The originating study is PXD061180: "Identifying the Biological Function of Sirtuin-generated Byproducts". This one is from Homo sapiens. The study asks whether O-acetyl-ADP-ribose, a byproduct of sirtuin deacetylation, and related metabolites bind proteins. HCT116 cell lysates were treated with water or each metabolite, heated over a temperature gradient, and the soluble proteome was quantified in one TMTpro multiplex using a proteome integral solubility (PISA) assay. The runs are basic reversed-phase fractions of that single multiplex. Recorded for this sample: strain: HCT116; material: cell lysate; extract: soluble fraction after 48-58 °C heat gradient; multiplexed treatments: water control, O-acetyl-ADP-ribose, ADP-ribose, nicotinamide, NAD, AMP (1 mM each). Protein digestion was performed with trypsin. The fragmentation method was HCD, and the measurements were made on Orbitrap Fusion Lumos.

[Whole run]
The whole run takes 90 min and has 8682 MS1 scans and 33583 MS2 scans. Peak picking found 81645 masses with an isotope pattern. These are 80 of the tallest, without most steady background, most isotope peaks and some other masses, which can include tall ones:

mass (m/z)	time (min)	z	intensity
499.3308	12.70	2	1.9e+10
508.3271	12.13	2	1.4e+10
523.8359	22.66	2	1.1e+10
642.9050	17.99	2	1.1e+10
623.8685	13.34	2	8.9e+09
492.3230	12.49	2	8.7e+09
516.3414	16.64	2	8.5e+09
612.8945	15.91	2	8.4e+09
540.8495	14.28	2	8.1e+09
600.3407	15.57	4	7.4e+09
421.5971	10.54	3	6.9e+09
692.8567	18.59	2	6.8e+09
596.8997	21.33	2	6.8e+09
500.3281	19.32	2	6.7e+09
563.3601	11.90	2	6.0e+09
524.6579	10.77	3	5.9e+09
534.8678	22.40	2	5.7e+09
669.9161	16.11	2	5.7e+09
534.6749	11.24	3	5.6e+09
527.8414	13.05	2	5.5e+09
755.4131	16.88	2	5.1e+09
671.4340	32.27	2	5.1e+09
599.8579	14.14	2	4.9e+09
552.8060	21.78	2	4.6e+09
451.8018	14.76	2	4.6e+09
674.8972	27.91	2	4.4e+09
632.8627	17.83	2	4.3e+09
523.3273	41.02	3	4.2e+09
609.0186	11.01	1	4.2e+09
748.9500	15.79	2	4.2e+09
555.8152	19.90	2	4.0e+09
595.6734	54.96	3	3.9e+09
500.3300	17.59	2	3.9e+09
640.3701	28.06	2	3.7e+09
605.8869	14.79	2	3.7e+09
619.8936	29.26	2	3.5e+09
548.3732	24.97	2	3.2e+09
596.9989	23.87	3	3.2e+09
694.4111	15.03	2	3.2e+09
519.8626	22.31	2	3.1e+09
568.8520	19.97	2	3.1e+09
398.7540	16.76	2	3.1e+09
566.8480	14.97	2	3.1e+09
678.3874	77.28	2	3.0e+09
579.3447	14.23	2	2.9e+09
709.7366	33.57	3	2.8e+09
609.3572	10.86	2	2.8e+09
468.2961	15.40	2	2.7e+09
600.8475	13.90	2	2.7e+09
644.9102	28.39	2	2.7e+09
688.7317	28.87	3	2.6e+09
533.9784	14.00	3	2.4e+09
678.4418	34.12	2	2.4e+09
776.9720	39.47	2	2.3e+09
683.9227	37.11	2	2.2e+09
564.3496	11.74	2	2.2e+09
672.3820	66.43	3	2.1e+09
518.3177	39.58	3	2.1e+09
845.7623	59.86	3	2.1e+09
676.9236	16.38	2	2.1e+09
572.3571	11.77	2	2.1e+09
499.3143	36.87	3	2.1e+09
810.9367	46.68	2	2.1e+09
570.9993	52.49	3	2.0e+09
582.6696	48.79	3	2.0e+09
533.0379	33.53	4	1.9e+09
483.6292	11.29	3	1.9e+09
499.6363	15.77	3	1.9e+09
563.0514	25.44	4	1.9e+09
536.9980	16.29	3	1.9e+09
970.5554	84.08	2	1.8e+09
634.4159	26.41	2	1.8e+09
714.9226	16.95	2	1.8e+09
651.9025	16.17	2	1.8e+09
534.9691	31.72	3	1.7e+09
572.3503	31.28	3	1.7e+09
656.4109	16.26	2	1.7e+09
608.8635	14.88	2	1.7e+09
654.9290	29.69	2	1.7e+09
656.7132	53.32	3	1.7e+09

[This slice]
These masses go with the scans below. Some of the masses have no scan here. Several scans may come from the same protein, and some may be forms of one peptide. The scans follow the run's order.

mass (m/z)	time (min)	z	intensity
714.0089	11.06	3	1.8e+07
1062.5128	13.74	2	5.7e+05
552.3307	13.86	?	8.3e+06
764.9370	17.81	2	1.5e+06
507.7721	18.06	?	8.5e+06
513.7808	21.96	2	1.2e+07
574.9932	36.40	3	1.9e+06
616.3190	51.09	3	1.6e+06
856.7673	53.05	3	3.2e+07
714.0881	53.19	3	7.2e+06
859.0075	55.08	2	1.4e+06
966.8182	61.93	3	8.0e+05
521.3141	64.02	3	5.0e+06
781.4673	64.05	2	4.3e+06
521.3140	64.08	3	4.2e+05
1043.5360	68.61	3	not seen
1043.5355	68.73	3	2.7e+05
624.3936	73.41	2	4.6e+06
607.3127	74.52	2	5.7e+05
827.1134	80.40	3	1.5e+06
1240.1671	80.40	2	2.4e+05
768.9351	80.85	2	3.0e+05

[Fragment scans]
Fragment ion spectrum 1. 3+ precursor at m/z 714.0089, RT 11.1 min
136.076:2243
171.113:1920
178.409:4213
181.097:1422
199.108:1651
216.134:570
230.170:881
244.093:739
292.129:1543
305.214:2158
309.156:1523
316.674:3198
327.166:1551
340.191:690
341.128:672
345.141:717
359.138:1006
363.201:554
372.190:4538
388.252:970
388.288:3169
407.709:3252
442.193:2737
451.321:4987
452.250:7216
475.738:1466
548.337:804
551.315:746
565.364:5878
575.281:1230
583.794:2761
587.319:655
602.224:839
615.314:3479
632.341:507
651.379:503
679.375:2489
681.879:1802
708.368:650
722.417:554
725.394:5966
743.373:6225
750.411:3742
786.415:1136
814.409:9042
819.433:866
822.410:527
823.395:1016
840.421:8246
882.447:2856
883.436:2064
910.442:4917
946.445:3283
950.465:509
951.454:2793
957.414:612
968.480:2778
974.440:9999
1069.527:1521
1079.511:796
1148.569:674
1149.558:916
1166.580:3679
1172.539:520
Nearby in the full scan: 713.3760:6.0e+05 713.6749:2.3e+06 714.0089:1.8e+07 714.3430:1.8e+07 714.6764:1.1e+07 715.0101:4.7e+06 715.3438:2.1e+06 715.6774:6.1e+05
Peptide call: [TMTpro]-M[Oxidation]YQAC[Carbamidomethyl]PTQDC[Carbamidomethyl]NK[TMTpro], 0.99
From: Replication protein A 70 kDa DNA-binding subunit (RPA1, P27694)
Matched peaks: {"136.076": "immonium Y", "171.113": "internal PT-CO", "181.097": "internal PT-H2O", "199.108": "internal PT", "244.093": "internal QD", "292.129": "internal YQ", "305.214": "intact tag", "309.156": "internal PTQ-H2O", "327.166": "internal PTQ", "341.128": "internal C[Carbamidomethyl]PT-H2O", "345.141": "internal TQD", "359.138": "internal C[Carbamidomethyl]PT", "363.201": "y3++", "442.193": "internal PTQD", "451.321": "y1", "452.250": "b1", "475.738": "y5-H2O++", "548.337": "y2-NH3", "551.315": "b2-CH4SO", "565.364": "y2", "575.281": "y7-NH3++", "583.794": "y7++", "587.319": "a2", "602.224": "internal PTQDC[Carbamidomethyl]", "615.314": "b2", "679.375": "b3-CH4SO", "708.368": "y3-NH3", "725.394": "y3", "743.373": "b3", "750.411": "b4-CH4SO", "786.415": "a4", "814.409": "b4", "822.410": "y4-H2O", "823.395": "y4-NH3", "840.421": "y4", "910.442": "b5-CH4SO", "946.445": "a5", "950.465": "y5-H2O", "951.454": "y5-NH3", "957.414": "b5-NH3", "968.480": "y5", "974.440": "b5", "1069.527": "y6", "1148.569": "y7-H2O", "1149.558": "y7-NH3", "1166.580": "y7", "1172.539": "b7"}

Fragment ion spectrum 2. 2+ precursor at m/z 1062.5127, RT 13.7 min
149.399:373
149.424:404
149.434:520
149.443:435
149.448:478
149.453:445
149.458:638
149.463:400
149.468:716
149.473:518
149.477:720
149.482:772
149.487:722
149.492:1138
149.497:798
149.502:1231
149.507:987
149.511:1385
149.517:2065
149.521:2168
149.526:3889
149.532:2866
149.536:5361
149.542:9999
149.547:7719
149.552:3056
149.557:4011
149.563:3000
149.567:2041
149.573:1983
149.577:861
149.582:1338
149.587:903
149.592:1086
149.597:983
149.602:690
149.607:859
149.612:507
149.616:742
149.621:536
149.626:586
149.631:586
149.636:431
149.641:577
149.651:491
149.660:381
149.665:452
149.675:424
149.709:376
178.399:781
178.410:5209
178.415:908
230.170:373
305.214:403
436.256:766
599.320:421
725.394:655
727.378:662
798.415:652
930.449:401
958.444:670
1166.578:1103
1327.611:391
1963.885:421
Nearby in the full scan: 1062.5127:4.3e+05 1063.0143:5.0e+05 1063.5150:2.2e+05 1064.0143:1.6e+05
Relative to scan 1, this peptide measures about 15.99 Da lighter. The peaks in common include that scan's y3 and y7. Moved by the same mass: scan 1's b1 to 436.256, b2 to 599.320, b3 to 727.378, b4 to 798.415, b5 to 958.444.
Peptide call: [TMTpro]-MYQAC[Carbamidomethyl]PTQDC[Carbamidomethyl]NK[TMTpro], 0.65; something unlisted, 0.35
From: Replication protein A 70 kDa DNA-binding subunit (RPA1, P27694), if the peptide is right
Matched peaks: {"305.214": "intact tag", "436.256": "b1", "599.320": "b2", "725.394": "y3", "727.378": "b3", "798.415": "b4", "930.449": "a5", "958.444": "b5", "1166.578": "y7"}

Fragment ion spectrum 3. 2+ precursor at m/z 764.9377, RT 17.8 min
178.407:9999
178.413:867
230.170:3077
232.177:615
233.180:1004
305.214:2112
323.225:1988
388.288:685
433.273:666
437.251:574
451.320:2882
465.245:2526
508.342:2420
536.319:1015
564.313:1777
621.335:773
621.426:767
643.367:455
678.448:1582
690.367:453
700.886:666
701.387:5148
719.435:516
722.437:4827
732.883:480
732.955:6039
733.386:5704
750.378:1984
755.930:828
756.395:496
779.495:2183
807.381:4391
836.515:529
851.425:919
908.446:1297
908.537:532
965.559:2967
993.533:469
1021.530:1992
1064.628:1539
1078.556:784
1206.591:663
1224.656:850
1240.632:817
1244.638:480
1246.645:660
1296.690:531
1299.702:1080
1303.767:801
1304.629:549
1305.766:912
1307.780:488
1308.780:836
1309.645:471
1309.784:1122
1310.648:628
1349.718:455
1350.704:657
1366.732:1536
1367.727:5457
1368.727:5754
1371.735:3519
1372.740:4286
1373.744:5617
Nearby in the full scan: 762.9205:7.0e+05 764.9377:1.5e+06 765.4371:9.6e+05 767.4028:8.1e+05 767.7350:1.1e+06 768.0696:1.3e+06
Peptide call: [TMTpro]-C[Carbamidomethyl]VGETGLGK[TMTpro], 0.65; [TMTpro]-C[Carbamidomethyl]VGETGIGK[TMTpro], 0.35
I/L variants: identical fragment masses.
From: Septin-6 (SEPTIN6, Q14141) (or a close relative)
Matched peaks for the first candidate: {"305.214": "intact tag", "437.251": "a1", "451.320": "y1", "465.245": "b1", "508.342": "y2", "536.319": "a2", "564.313": "b2", "621.335": "b3", "621.426": "y3", "678.448": "y4", "750.378": "b4", "755.930": "precursor-H2O++", "779.495": "y5", "851.425": "b5", "908.446": "b6", "908.537": "y6", "965.559": "y7", "993.533": "a7", "1021.530": "b7", "1064.628": "y8", "1078.556": "b8"}

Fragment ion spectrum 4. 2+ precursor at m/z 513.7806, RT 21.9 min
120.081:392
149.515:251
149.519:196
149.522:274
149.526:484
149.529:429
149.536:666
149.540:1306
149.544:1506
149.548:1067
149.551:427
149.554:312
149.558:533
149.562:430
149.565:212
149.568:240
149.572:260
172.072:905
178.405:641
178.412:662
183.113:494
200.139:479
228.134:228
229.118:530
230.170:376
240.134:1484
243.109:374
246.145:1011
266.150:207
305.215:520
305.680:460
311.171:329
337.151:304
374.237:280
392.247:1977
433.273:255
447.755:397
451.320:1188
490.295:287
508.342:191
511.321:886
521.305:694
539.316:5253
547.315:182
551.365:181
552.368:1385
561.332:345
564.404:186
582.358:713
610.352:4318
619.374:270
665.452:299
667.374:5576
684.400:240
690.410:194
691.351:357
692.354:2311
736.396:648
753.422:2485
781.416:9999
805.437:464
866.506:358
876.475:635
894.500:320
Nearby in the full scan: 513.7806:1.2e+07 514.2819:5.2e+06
Peptide call: [TMTpro]-SFAGNLN, 0.98
From: ATP-dependent 6-phosphofructokinase, platelet type (PFKP, Q01813)
Matched peaks: {"120.081": "immonium F", "172.072": "internal GN", "228.134": "y2-H2O", "229.118": "y2-NH3", "243.109": "internal AGN", "246.145": "y2", "305.215": "intact tag", "392.247": "b1", "511.321": "a2", "521.305": "b2-H2O", "539.316": "b2", "582.358": "a3", "610.352": "b3", "667.374": "b4", "753.422": "a5", "781.416": "b5", "866.506": "a6", "894.500": "b6"}

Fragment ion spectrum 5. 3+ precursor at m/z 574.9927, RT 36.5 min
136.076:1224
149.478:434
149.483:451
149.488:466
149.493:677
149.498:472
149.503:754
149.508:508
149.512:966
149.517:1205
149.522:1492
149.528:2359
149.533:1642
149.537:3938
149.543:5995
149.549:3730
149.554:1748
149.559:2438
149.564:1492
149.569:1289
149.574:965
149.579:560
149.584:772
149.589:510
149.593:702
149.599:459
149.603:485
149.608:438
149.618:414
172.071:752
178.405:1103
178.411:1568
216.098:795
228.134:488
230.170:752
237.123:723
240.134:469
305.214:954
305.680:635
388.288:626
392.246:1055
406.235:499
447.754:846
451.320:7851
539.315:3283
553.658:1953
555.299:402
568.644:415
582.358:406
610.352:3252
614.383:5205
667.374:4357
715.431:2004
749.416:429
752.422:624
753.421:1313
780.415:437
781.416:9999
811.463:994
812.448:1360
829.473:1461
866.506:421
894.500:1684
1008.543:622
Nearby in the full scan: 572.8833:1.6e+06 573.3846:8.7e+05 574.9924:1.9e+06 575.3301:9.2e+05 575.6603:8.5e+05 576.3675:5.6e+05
Compared with scan 4, this peptide measures about 696.41 Da heavier. Shared peaks include scan 4's b1, b2, b3, b4, b5 and b6.
Peptide call: [TMTpro]-SFAGNLNTYK[TMTpro], 0.99
From: ATP-dependent 6-phosphofructokinase, platelet type (PFKP, Q01813)
Matched peaks: {"136.076": "immonium Y", "172.071": "internal GN", "216.098": "internal NT", "228.134": "internal NL", "305.214": "intact tag", "392.246": "b1", "406.235": "y4-H2O++", "451.320": "y1", "539.315": "b2", "582.358": "a3", "610.352": "b3", "614.383": "y2", "667.374": "b4", "715.431": "y3", "753.421": "a5", "781.416": "b5", "811.463": "y4-H2O", "812.448": "y4-NH3", "829.473": "y4", "866.506": "a6", "894.500": "b6", "1008.543": "b7"}

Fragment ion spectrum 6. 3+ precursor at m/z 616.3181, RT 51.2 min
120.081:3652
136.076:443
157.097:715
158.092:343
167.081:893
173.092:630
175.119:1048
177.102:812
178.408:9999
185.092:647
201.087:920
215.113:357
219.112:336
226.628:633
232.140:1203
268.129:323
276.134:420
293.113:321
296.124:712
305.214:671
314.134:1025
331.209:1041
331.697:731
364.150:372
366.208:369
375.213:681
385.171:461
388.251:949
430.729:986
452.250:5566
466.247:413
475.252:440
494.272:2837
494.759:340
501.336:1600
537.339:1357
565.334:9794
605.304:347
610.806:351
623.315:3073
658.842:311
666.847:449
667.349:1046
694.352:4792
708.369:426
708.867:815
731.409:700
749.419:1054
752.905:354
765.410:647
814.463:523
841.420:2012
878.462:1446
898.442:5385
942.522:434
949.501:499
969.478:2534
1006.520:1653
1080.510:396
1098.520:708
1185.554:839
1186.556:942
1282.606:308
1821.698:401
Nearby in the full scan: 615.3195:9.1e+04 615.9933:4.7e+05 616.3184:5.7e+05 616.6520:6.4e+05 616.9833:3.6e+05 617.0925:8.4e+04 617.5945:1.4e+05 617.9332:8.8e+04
Peptide call: [TMTpro]-M[Oxidation]LPSEAGFAEYVGR, 0.99
From: Thiosulfate sulfurtransferase (TST, Q16762)
Matched peaks: {"120.081": "immonium F", "136.076": "immonium Y", "157.097": "internal VG", "158.092": "y1-NH3", "167.081": "internal PS-H2O", "173.092": "internal EA-CO", "175.119": "y1", "185.092": "internal PS", "201.087": "internal EA", "215.113": "y2-NH3", "219.112": "internal FA", "232.140": "y2", "276.134": "internal AGF", "293.113": "internal EY", "296.124": "internal PSE-H2O", "305.214": "intact tag", "314.134": "internal PSE", "331.209": "y3", "364.150": "internal AEY", "385.171": "internal PSEA", "452.250": "b1", "494.272": "y4", "501.336": "b2-CH4SO", "537.339": "a2", "565.334": "b2", "605.304": "y5-H2O", "623.315": "y5", "694.352": "y6", "731.409": "b4-H2O", "749.419": "b4", "814.463": "b5-CH4SO", "841.420": "y7", "878.462": "b5", "898.442": "y8", "942.522": "b7-CH4SO", "949.501": "b6", "969.478": "y9", "1006.520": "b7", "1080.510": "y10-H2O", "1098.520": "y10", "1185.554": "y11", "1186.556": "y11 isotope", "1282.606": "y12"}

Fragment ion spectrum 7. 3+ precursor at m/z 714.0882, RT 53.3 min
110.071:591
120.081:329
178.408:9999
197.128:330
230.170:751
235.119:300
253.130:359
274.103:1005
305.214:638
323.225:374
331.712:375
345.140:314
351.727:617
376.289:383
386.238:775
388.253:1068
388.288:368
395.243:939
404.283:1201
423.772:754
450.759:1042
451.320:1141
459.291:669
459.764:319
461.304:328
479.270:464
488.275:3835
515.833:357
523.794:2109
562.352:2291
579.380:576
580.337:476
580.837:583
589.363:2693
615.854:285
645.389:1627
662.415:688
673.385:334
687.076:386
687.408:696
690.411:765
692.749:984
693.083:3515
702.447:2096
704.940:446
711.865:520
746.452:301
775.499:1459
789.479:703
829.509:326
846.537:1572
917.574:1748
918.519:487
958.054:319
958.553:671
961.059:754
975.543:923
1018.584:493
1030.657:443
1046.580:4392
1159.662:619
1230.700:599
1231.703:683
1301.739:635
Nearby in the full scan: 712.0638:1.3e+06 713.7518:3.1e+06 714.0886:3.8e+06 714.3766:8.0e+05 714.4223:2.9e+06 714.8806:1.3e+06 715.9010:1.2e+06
Peptide call: [TMTpro]-VGQLSEGAIAAIM[Oxidation]QK[TMTpro], 0.90
From: Replication protein A 70 kDa DNA-binding subunit (RPA1, P27694)
Matched peaks: {"274.103": "internal SEG", "305.214": "intact tag", "345.140": "internal SEGA", "376.289": "a1", "404.283": "b1", "451.320": "y1", "461.304": "b2", "562.352": "y2-NH3", "579.380": "y2", "589.363": "b3", "662.415": "y3-CH4SO", "692.749": "precursor-CH4SO+++", "702.447": "b4", "775.499": "y4-CH4SO", "789.479": "b5", "846.537": "y5-CH4SO", "917.574": "y6-CH4SO", "918.519": "b6", "975.543": "b7", "1018.584": "a8", "1030.657": "y7-CH4SO", "1046.580": "b8", "1159.662": "b9", "1230.700": "b10", "1231.703": "b10 isotope", "1301.739": "b11"}

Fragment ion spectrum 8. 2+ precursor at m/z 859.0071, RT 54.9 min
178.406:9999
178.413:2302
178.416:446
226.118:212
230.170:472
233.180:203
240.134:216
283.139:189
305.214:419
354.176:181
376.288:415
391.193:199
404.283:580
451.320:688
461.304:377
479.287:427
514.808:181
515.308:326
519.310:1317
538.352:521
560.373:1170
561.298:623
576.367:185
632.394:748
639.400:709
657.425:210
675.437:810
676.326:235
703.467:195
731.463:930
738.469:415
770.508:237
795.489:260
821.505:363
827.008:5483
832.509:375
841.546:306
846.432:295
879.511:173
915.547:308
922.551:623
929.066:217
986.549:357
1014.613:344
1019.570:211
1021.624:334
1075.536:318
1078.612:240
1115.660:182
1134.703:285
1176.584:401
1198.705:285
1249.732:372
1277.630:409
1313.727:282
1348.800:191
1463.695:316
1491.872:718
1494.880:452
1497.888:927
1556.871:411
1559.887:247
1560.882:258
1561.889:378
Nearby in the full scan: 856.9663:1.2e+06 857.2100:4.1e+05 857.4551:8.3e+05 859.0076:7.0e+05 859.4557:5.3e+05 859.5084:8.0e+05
Peptide call: [TMTpro]-VDLVTM[Oxidation]VTSK[TMTpro], 0.99
From: Glutamine-dependent NAD(+) synthetase (NADSYN1, Q6IA69)
Matched peaks: {"305.214": "intact tag", "376.288": "a1", "404.283": "b1", "451.320": "y1", "519.310": "b2", "538.352": "y2", "632.394": "b3", "639.400": "y3", "703.467": "a4", "731.463": "b4", "738.469": "y4", "821.505": "y5-CH4SO", "827.008": "precursor-CH4SO++", "832.509": "b5", "915.547": "b6-CH4SO", "922.551": "y6-CH4SO", "986.549": "y6", "1014.613": "b7-CH4SO", "1021.624": "y7-CH4SO", "1078.612": "b7", "1115.660": "b8-CH4SO", "1134.703": "y8-CH4SO", "1198.705": "y8", "1249.732": "y9-CH4SO", "1313.727": "y9"}

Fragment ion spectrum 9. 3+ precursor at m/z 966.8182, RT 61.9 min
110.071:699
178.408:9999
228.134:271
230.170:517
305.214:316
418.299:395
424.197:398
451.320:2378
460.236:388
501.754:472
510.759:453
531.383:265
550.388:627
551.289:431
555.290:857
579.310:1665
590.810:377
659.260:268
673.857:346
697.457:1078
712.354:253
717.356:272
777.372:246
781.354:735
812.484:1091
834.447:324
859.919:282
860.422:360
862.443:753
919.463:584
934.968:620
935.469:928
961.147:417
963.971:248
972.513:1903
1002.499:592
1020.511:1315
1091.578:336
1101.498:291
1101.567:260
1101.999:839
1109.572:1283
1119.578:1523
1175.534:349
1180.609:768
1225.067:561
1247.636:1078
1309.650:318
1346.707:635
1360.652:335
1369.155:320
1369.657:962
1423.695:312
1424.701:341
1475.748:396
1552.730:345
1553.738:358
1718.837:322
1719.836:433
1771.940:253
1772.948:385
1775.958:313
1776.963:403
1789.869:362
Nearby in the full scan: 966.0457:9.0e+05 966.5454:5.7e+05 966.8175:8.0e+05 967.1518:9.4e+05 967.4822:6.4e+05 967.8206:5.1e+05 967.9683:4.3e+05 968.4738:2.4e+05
Peptide call: [TMTpro]-Q[Ammonia-loss]YPWGTVQVENEAHC[Carbamidomethyl]DFVK[TMTpro], 0.75; something unlisted, 0.25
From: Septin-6 (SEPTIN6, Q14141), if the peptide is right
Matched peaks: {"110.071": "immonium H", "228.134": "internal VQ", "305.214": "intact tag", "451.320": "y1", "550.388": "y2", "555.290": "y6++", "579.310": "b2", "590.810": "y7++", "697.457": "y3", "712.354": "y9++", "812.484": "y4", "834.447": "a4", "862.443": "b4", "919.463": "b5", "961.147": "precursor-NH3+++", "963.971": "b14++", "972.513": "y5", "1002.499": "b6-H2O", "1020.511": "b6", "1091.578": "a7", "1101.498": "b16++", "1101.567": "b7-H2O", "1109.572": "y6", "1119.578": "b7", "1180.609": "y7", "1247.636": "b8", "1309.650": "y8", "1346.707": "b9", "1423.695": "y9", "1424.701": "y9 isotope", "1475.748": "b10", "1552.730": "y10", "1553.738": "y10 isotope", "1718.837": "b12", "1719.836": "b12 isotope", "1789.869": "b13"}

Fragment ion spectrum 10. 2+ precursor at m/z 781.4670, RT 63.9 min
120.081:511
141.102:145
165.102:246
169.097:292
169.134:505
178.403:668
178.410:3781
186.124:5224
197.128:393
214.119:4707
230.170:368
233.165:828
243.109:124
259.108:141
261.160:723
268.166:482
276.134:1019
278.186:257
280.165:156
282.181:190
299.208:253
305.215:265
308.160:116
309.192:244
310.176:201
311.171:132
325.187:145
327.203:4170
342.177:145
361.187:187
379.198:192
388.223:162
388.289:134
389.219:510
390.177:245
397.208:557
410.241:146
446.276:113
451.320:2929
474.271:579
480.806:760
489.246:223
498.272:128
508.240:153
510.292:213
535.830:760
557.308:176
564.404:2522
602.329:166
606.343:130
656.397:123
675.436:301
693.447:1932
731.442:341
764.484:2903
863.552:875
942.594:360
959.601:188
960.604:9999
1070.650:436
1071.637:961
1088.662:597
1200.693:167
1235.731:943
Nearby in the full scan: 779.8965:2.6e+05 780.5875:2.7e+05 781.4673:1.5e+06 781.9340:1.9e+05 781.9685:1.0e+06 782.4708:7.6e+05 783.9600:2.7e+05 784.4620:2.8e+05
Peptide call: NVIFQPVAELK[TMTpro], 0.99
From: ATP-dependent 6-phosphofructokinase, platelet type (PFKP, Q01813)
Matched peaks: {"120.081": "immonium F", "169.134": "internal PV-CO", "186.124": "a2", "197.128": "internal PV", "214.119": "b2", "233.165": "internal IF-CO", "261.160": "internal IF", "268.166": "internal PVA", "276.134": "internal FQ", "299.208": "a3", "305.215": "intact tag", "309.192": "b3-H2O", "310.176": "b3-NH3", "325.187": "internal QPV", "327.203": "b3", "389.219": "internal IFQ", "397.208": "internal PVAE", "446.276": "a4", "451.320": "y1", "474.271": "b4", "480.806": "y6++", "510.292": "internal PVAEL", "535.830": "y7-H2O++", "564.404": "y2", "602.329": "b5", "675.436": "y3-H2O", "693.447": "y3", "764.484": "y4", "863.552": "y5", "942.594": "y6-H2O", "960.604": "y6", "1070.650": "y7-H2O", "1071.637": "y7-NH3", "1088.662": "y7", "1235.731": "y8"}

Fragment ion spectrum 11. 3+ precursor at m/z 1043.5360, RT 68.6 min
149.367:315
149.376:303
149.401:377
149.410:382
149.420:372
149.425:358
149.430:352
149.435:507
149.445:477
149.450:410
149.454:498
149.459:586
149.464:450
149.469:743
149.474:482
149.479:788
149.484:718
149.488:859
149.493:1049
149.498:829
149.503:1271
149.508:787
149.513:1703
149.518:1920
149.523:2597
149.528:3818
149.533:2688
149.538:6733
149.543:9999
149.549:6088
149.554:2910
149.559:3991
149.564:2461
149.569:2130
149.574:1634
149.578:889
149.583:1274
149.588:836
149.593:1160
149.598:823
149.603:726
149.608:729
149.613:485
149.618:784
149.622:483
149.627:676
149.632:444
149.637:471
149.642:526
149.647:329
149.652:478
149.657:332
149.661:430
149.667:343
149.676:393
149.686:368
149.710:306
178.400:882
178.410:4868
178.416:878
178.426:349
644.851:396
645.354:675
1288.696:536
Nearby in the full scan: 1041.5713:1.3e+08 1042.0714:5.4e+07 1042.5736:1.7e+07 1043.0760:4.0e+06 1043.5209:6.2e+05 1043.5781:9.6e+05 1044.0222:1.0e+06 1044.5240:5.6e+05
Peptide call: [TMTpro]-SETGALGENYSWQIPINHNDFK[TMTpro], 0.60; something unlisted, 0.40
From: Protein mono-ADP-ribosyltransferase PARP9 (PARP9, Q8IXQ6), if the peptide is right
Matched peaks: {"644.851": "y8++", "1288.696": "y8"}

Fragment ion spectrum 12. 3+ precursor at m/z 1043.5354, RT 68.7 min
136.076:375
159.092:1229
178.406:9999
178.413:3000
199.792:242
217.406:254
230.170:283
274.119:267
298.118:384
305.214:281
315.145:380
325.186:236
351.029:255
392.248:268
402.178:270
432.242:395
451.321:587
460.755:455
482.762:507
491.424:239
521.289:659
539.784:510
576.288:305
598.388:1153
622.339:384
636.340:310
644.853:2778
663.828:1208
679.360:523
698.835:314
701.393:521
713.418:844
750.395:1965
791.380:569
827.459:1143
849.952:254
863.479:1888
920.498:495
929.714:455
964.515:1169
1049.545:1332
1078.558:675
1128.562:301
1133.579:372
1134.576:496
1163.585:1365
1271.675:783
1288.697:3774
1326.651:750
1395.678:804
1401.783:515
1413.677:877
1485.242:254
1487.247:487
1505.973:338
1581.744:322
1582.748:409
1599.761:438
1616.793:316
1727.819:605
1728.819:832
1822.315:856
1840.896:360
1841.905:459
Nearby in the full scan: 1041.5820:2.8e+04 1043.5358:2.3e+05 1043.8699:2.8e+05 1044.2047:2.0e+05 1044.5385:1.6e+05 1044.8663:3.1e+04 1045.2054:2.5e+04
Peptide call: [TMTpro]-SETGALGENYSWQIPINHNDFK[TMTpro], 0.99
From: Protein mono-ADP-ribosyltransferase PARP9 (PARP9, Q8IXQ6)
Matched peaks: {"136.076": "immonium Y", "159.092": "immonium W", "274.119": "internal SW", "305.214": "intact tag", "315.145": "internal WQ", "325.186": "internal PIN", "392.248": "b1", "402.178": "internal SWQ", "451.321": "y1", "482.762": "y5++", "521.289": "b2", "539.784": "y6++", "576.288": "internal PINHN", "598.388": "y2", "622.339": "b3", "636.340": "y8-NH3++", "644.853": "y8++", "679.360": "b4", "701.393": "y9++", "713.418": "y3", "750.395": "b5", "827.459": "y4", "849.952": "y11-NH3++", "863.479": "b6", "920.498": "b7", "964.515": "y5", "1049.545": "b8", "1078.558": "y6", "1163.585": "b9", "1271.675": "y8-NH3", "1288.697": "y8", "1326.651": "b10", "1395.678": "b11-H2O", "1401.783": "y9", "1413.677": "b11", "1581.744": "b12-H2O", "1582.748": "b12-H2O isotope", "1599.761": "b12", "1727.819": "b13", "1728.819": "b13 isotope", "1840.896": "b14", "1841.905": "b14 isotope"}

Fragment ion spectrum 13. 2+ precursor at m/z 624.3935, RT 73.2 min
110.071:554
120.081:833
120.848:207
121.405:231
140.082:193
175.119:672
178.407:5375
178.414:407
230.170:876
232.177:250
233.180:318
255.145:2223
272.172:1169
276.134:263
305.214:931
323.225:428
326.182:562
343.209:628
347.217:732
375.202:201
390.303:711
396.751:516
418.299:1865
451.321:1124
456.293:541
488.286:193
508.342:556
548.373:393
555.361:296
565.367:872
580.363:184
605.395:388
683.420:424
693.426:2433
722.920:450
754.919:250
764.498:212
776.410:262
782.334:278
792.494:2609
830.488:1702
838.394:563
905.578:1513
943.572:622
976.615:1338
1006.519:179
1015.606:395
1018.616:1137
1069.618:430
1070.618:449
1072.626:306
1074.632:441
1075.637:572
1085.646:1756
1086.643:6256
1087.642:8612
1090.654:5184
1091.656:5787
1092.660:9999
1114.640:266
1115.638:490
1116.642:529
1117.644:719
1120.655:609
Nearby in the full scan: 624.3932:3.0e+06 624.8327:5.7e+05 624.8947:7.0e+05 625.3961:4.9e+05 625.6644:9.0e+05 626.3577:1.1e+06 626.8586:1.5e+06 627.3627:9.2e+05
Peptide call: [TMTpro]-LFQVLAPR, 0.99
From: Large ribosomal subunit protein bL17m (MRPL17, Q9NRX2)
Matched peaks: {"120.081": "immonium F", "175.119": "y1", "255.145": "y2-NH3", "272.172": "y2", "305.214": "intact tag", "326.182": "y3-NH3", "343.209": "y3", "375.202": "internal FQV", "390.303": "a1", "418.299": "b1", "456.293": "y4", "488.286": "internal FQVL", "555.361": "y5", "565.367": "b2", "683.420": "y6", "693.426": "b3", "764.498": "a4", "792.494": "b4", "830.488": "y7", "905.578": "b5", "976.615": "b6"}

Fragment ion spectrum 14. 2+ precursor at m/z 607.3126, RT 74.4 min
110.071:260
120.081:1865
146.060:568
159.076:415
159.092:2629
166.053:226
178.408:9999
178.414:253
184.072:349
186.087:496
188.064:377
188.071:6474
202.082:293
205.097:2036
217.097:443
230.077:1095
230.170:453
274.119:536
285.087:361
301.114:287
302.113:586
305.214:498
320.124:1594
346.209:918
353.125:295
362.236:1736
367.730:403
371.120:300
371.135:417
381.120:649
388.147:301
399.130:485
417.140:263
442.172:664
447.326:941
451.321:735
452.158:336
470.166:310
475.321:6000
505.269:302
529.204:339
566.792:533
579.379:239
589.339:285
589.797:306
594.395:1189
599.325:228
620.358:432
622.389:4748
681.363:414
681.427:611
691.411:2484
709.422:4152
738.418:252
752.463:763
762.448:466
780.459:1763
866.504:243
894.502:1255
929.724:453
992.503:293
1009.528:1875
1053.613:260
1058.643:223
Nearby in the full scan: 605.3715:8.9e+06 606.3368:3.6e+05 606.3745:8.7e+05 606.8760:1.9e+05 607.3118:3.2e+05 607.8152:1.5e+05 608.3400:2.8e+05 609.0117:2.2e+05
Peptide call: [TMTpro]-GLFSANDW, 0.99
From: Zinc finger Ran-binding domain-containing protein 2 (ZRANB2, O95218)
Matched peaks: {"120.081": "immonium F", "159.076": "internal SA", "159.092": "immonium W", "186.087": "internal AN", "202.082": "internal ND-CO", "205.097": "y1", "230.077": "internal ND", "301.114": "internal AND", "302.113": "y2-H2O", "305.214": "intact tag", "320.124": "y2", "362.236": "b1", "388.147": "internal SAND", "417.140": "y3-NH3", "447.326": "a2", "475.321": "b2", "594.395": "a3", "622.389": "b3", "681.427": "a4", "691.411": "b4-H2O", "709.422": "b4", "752.463": "a5", "762.448": "b5-H2O", "780.459": "b5", "866.504": "a6", "894.502": "b6", "992.503": "b7-NH3", "1009.528": "b7"}

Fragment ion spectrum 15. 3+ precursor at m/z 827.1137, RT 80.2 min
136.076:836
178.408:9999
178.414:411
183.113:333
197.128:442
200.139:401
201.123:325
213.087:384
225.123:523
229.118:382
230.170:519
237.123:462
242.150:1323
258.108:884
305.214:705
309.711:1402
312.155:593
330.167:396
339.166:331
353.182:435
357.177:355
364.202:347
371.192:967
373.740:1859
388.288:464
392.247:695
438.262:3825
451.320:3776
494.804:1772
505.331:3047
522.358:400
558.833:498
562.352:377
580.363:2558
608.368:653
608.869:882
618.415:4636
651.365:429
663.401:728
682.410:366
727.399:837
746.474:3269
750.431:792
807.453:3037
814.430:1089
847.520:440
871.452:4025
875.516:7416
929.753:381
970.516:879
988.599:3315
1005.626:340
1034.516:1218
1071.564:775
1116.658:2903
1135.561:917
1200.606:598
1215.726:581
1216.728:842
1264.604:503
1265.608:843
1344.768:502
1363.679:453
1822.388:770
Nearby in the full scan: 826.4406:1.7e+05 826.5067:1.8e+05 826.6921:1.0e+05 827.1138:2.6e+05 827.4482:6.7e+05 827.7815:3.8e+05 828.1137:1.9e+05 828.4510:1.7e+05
Peptide call: [TMTpro]-SILQELQVETYGSM[Oxidation]EK[TMTpro], 0.99
From: 26S proteasome non-ATPase regulatory subunit 12 (PSMD12, O00232)
Matched peaks: {"136.076": "immonium Y", "201.123": "internal VE-CO", "229.118": "internal VE", "242.150": "internal LQ", "258.108": "internal QE", "305.214": "intact tag", "312.155": "internal VET-H2O", "330.167": "internal VET", "339.166": "internal QVE-H2O", "353.182": "internal LQE-H2O", "357.177": "internal QVE", "364.202": "y3++", "371.192": "internal LQE", "392.247": "b1", "451.320": "y1", "505.331": "b2", "562.352": "y2-H2O", "580.363": "y2", "618.415": "b3", "663.401": "y3-CH4SO", "727.399": "y3", "746.474": "b4", "750.431": "y4-CH4SO", "807.453": "y5-CH4SO", "814.430": "y4", "847.520": "a5", "871.452": "y5", "875.516": "b5", "970.516": "y6-CH4SO", "988.599": "b6", "1034.516": "y6", "1071.564": "y7-CH4SO", "1116.658": "b7", "1135.561": "y7", "1200.606": "y8-CH4SO", "1215.726": "b8", "1216.728": "b8 isotope", "1264.604": "y8", "1344.768": "b9", "1363.679": "y9"}

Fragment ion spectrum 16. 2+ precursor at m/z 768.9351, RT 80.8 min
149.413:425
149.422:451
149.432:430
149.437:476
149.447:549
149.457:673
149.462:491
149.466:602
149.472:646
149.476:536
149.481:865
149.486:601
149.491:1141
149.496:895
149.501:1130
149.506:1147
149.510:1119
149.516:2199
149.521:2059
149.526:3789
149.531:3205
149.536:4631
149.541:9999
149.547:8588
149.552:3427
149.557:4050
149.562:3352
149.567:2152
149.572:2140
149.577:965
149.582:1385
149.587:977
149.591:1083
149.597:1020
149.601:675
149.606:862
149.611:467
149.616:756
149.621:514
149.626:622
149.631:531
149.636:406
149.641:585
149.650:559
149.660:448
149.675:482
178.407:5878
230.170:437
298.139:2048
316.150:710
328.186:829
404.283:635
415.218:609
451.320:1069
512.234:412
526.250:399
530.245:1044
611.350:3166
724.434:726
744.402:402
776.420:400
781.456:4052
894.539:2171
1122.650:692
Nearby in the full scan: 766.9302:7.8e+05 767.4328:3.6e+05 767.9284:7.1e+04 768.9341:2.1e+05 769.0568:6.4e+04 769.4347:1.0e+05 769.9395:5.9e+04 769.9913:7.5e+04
Peptide call: DSLVDIIGIC[Carbamidomethyl]K[TMTpro], 0.99
From: Replication protein A 70 kDa DNA-binding subunit (RPA1, P27694)
Matched peaks: {"298.139": "b3-H2O", "316.150": "b3", "415.218": "b4", "451.320": "y1", "512.234": "b5-H2O", "530.245": "b5", "611.350": "y2", "724.434": "y3", "781.456": "y4", "894.539": "y5", "1122.650": "y7"}

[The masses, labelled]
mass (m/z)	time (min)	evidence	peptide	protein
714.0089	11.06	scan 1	[TMTpro]-M[Oxidation]YQAC[Carbamidomethyl]PTQDC[Carbamidomethyl]NK[TMTpro]	RPA1
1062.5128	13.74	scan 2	[TMTpro]-MYQAC[Carbamidomethyl]PTQDC[Carbamidomethyl]NK[TMTpro] (uncertain)	RPA1, if the peptide is right
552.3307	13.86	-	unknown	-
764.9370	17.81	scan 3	[TMTpro]-C[Carbamidomethyl]VGETGLGK[TMTpro] (I or L uncertain)	SEPTIN6 (or a close relative)
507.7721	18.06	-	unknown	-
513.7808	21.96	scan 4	[TMTpro]-SFAGNLN	PFKP
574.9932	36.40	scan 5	[TMTpro]-SFAGNLNTYK[TMTpro]	PFKP
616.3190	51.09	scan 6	[TMTpro]-M[Oxidation]LPSEAGFAEYVGR	TST
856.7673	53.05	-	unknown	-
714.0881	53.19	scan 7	[TMTpro]-VGQLSEGAIAAIM[Oxidation]QK[TMTpro]	RPA1
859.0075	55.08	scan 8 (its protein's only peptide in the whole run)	[TMTpro]-VDLVTM[Oxidation]VTSK[TMTpro]	NADSYN1 (rests on one peptide)
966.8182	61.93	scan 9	[TMTpro]-Q[Ammonia-loss]YPWGTVQVENEAHC[Carbamidomethyl]DFVK[TMTpro] (uncertain)	SEPTIN6, if the peptide is right
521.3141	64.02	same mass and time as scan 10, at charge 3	NVIFQPVAELK[TMTpro]	PFKP
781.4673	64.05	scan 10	NVIFQPVAELK[TMTpro]	PFKP
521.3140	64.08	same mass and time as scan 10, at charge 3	NVIFQPVAELK[TMTpro]	PFKP
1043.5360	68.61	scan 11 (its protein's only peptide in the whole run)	[TMTpro]-SETGALGENYSWQIPINHNDFK[TMTpro] (uncertain)	PARP9, if the peptide is right (rests on one peptide)
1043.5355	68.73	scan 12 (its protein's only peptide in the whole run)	[TMTpro]-SETGALGENYSWQIPINHNDFK[TMTpro]	PARP9 (rests on one peptide)
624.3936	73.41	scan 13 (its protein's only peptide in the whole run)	[TMTpro]-LFQVLAPR	MRPL17 (rests on one peptide)
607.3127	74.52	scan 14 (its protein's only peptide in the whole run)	[TMTpro]-GLFSANDW	ZRANB2 (rests on one peptide)
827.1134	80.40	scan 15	[TMTpro]-SILQELQVETYGSM[Oxidation]EK[TMTpro]	PSMD12
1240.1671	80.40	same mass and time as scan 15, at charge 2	[TMTpro]-SILQELQVETYGSM[Oxidation]EK[TMTpro]	PSMD12
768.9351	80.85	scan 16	DSLVDIIGIC[Carbamidomethyl]K[TMTpro]	RPA1

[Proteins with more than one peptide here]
- Scans 1, 7 and 16: 3 peptides of Replication protein A 70 kDa DNA-binding subunit (RPA1, P27694). These scans cover residues 2-16, 314-324 and 477-488 of its 616 residues. Scan 2 may belong here too.
- Scans 4, 5 and 10: 3 peptides of ATP-dependent 6-phosphofructokinase, platelet type (PFKP, Q01813). These scans cover residues 386-395 and 726-736 of its 784 residues.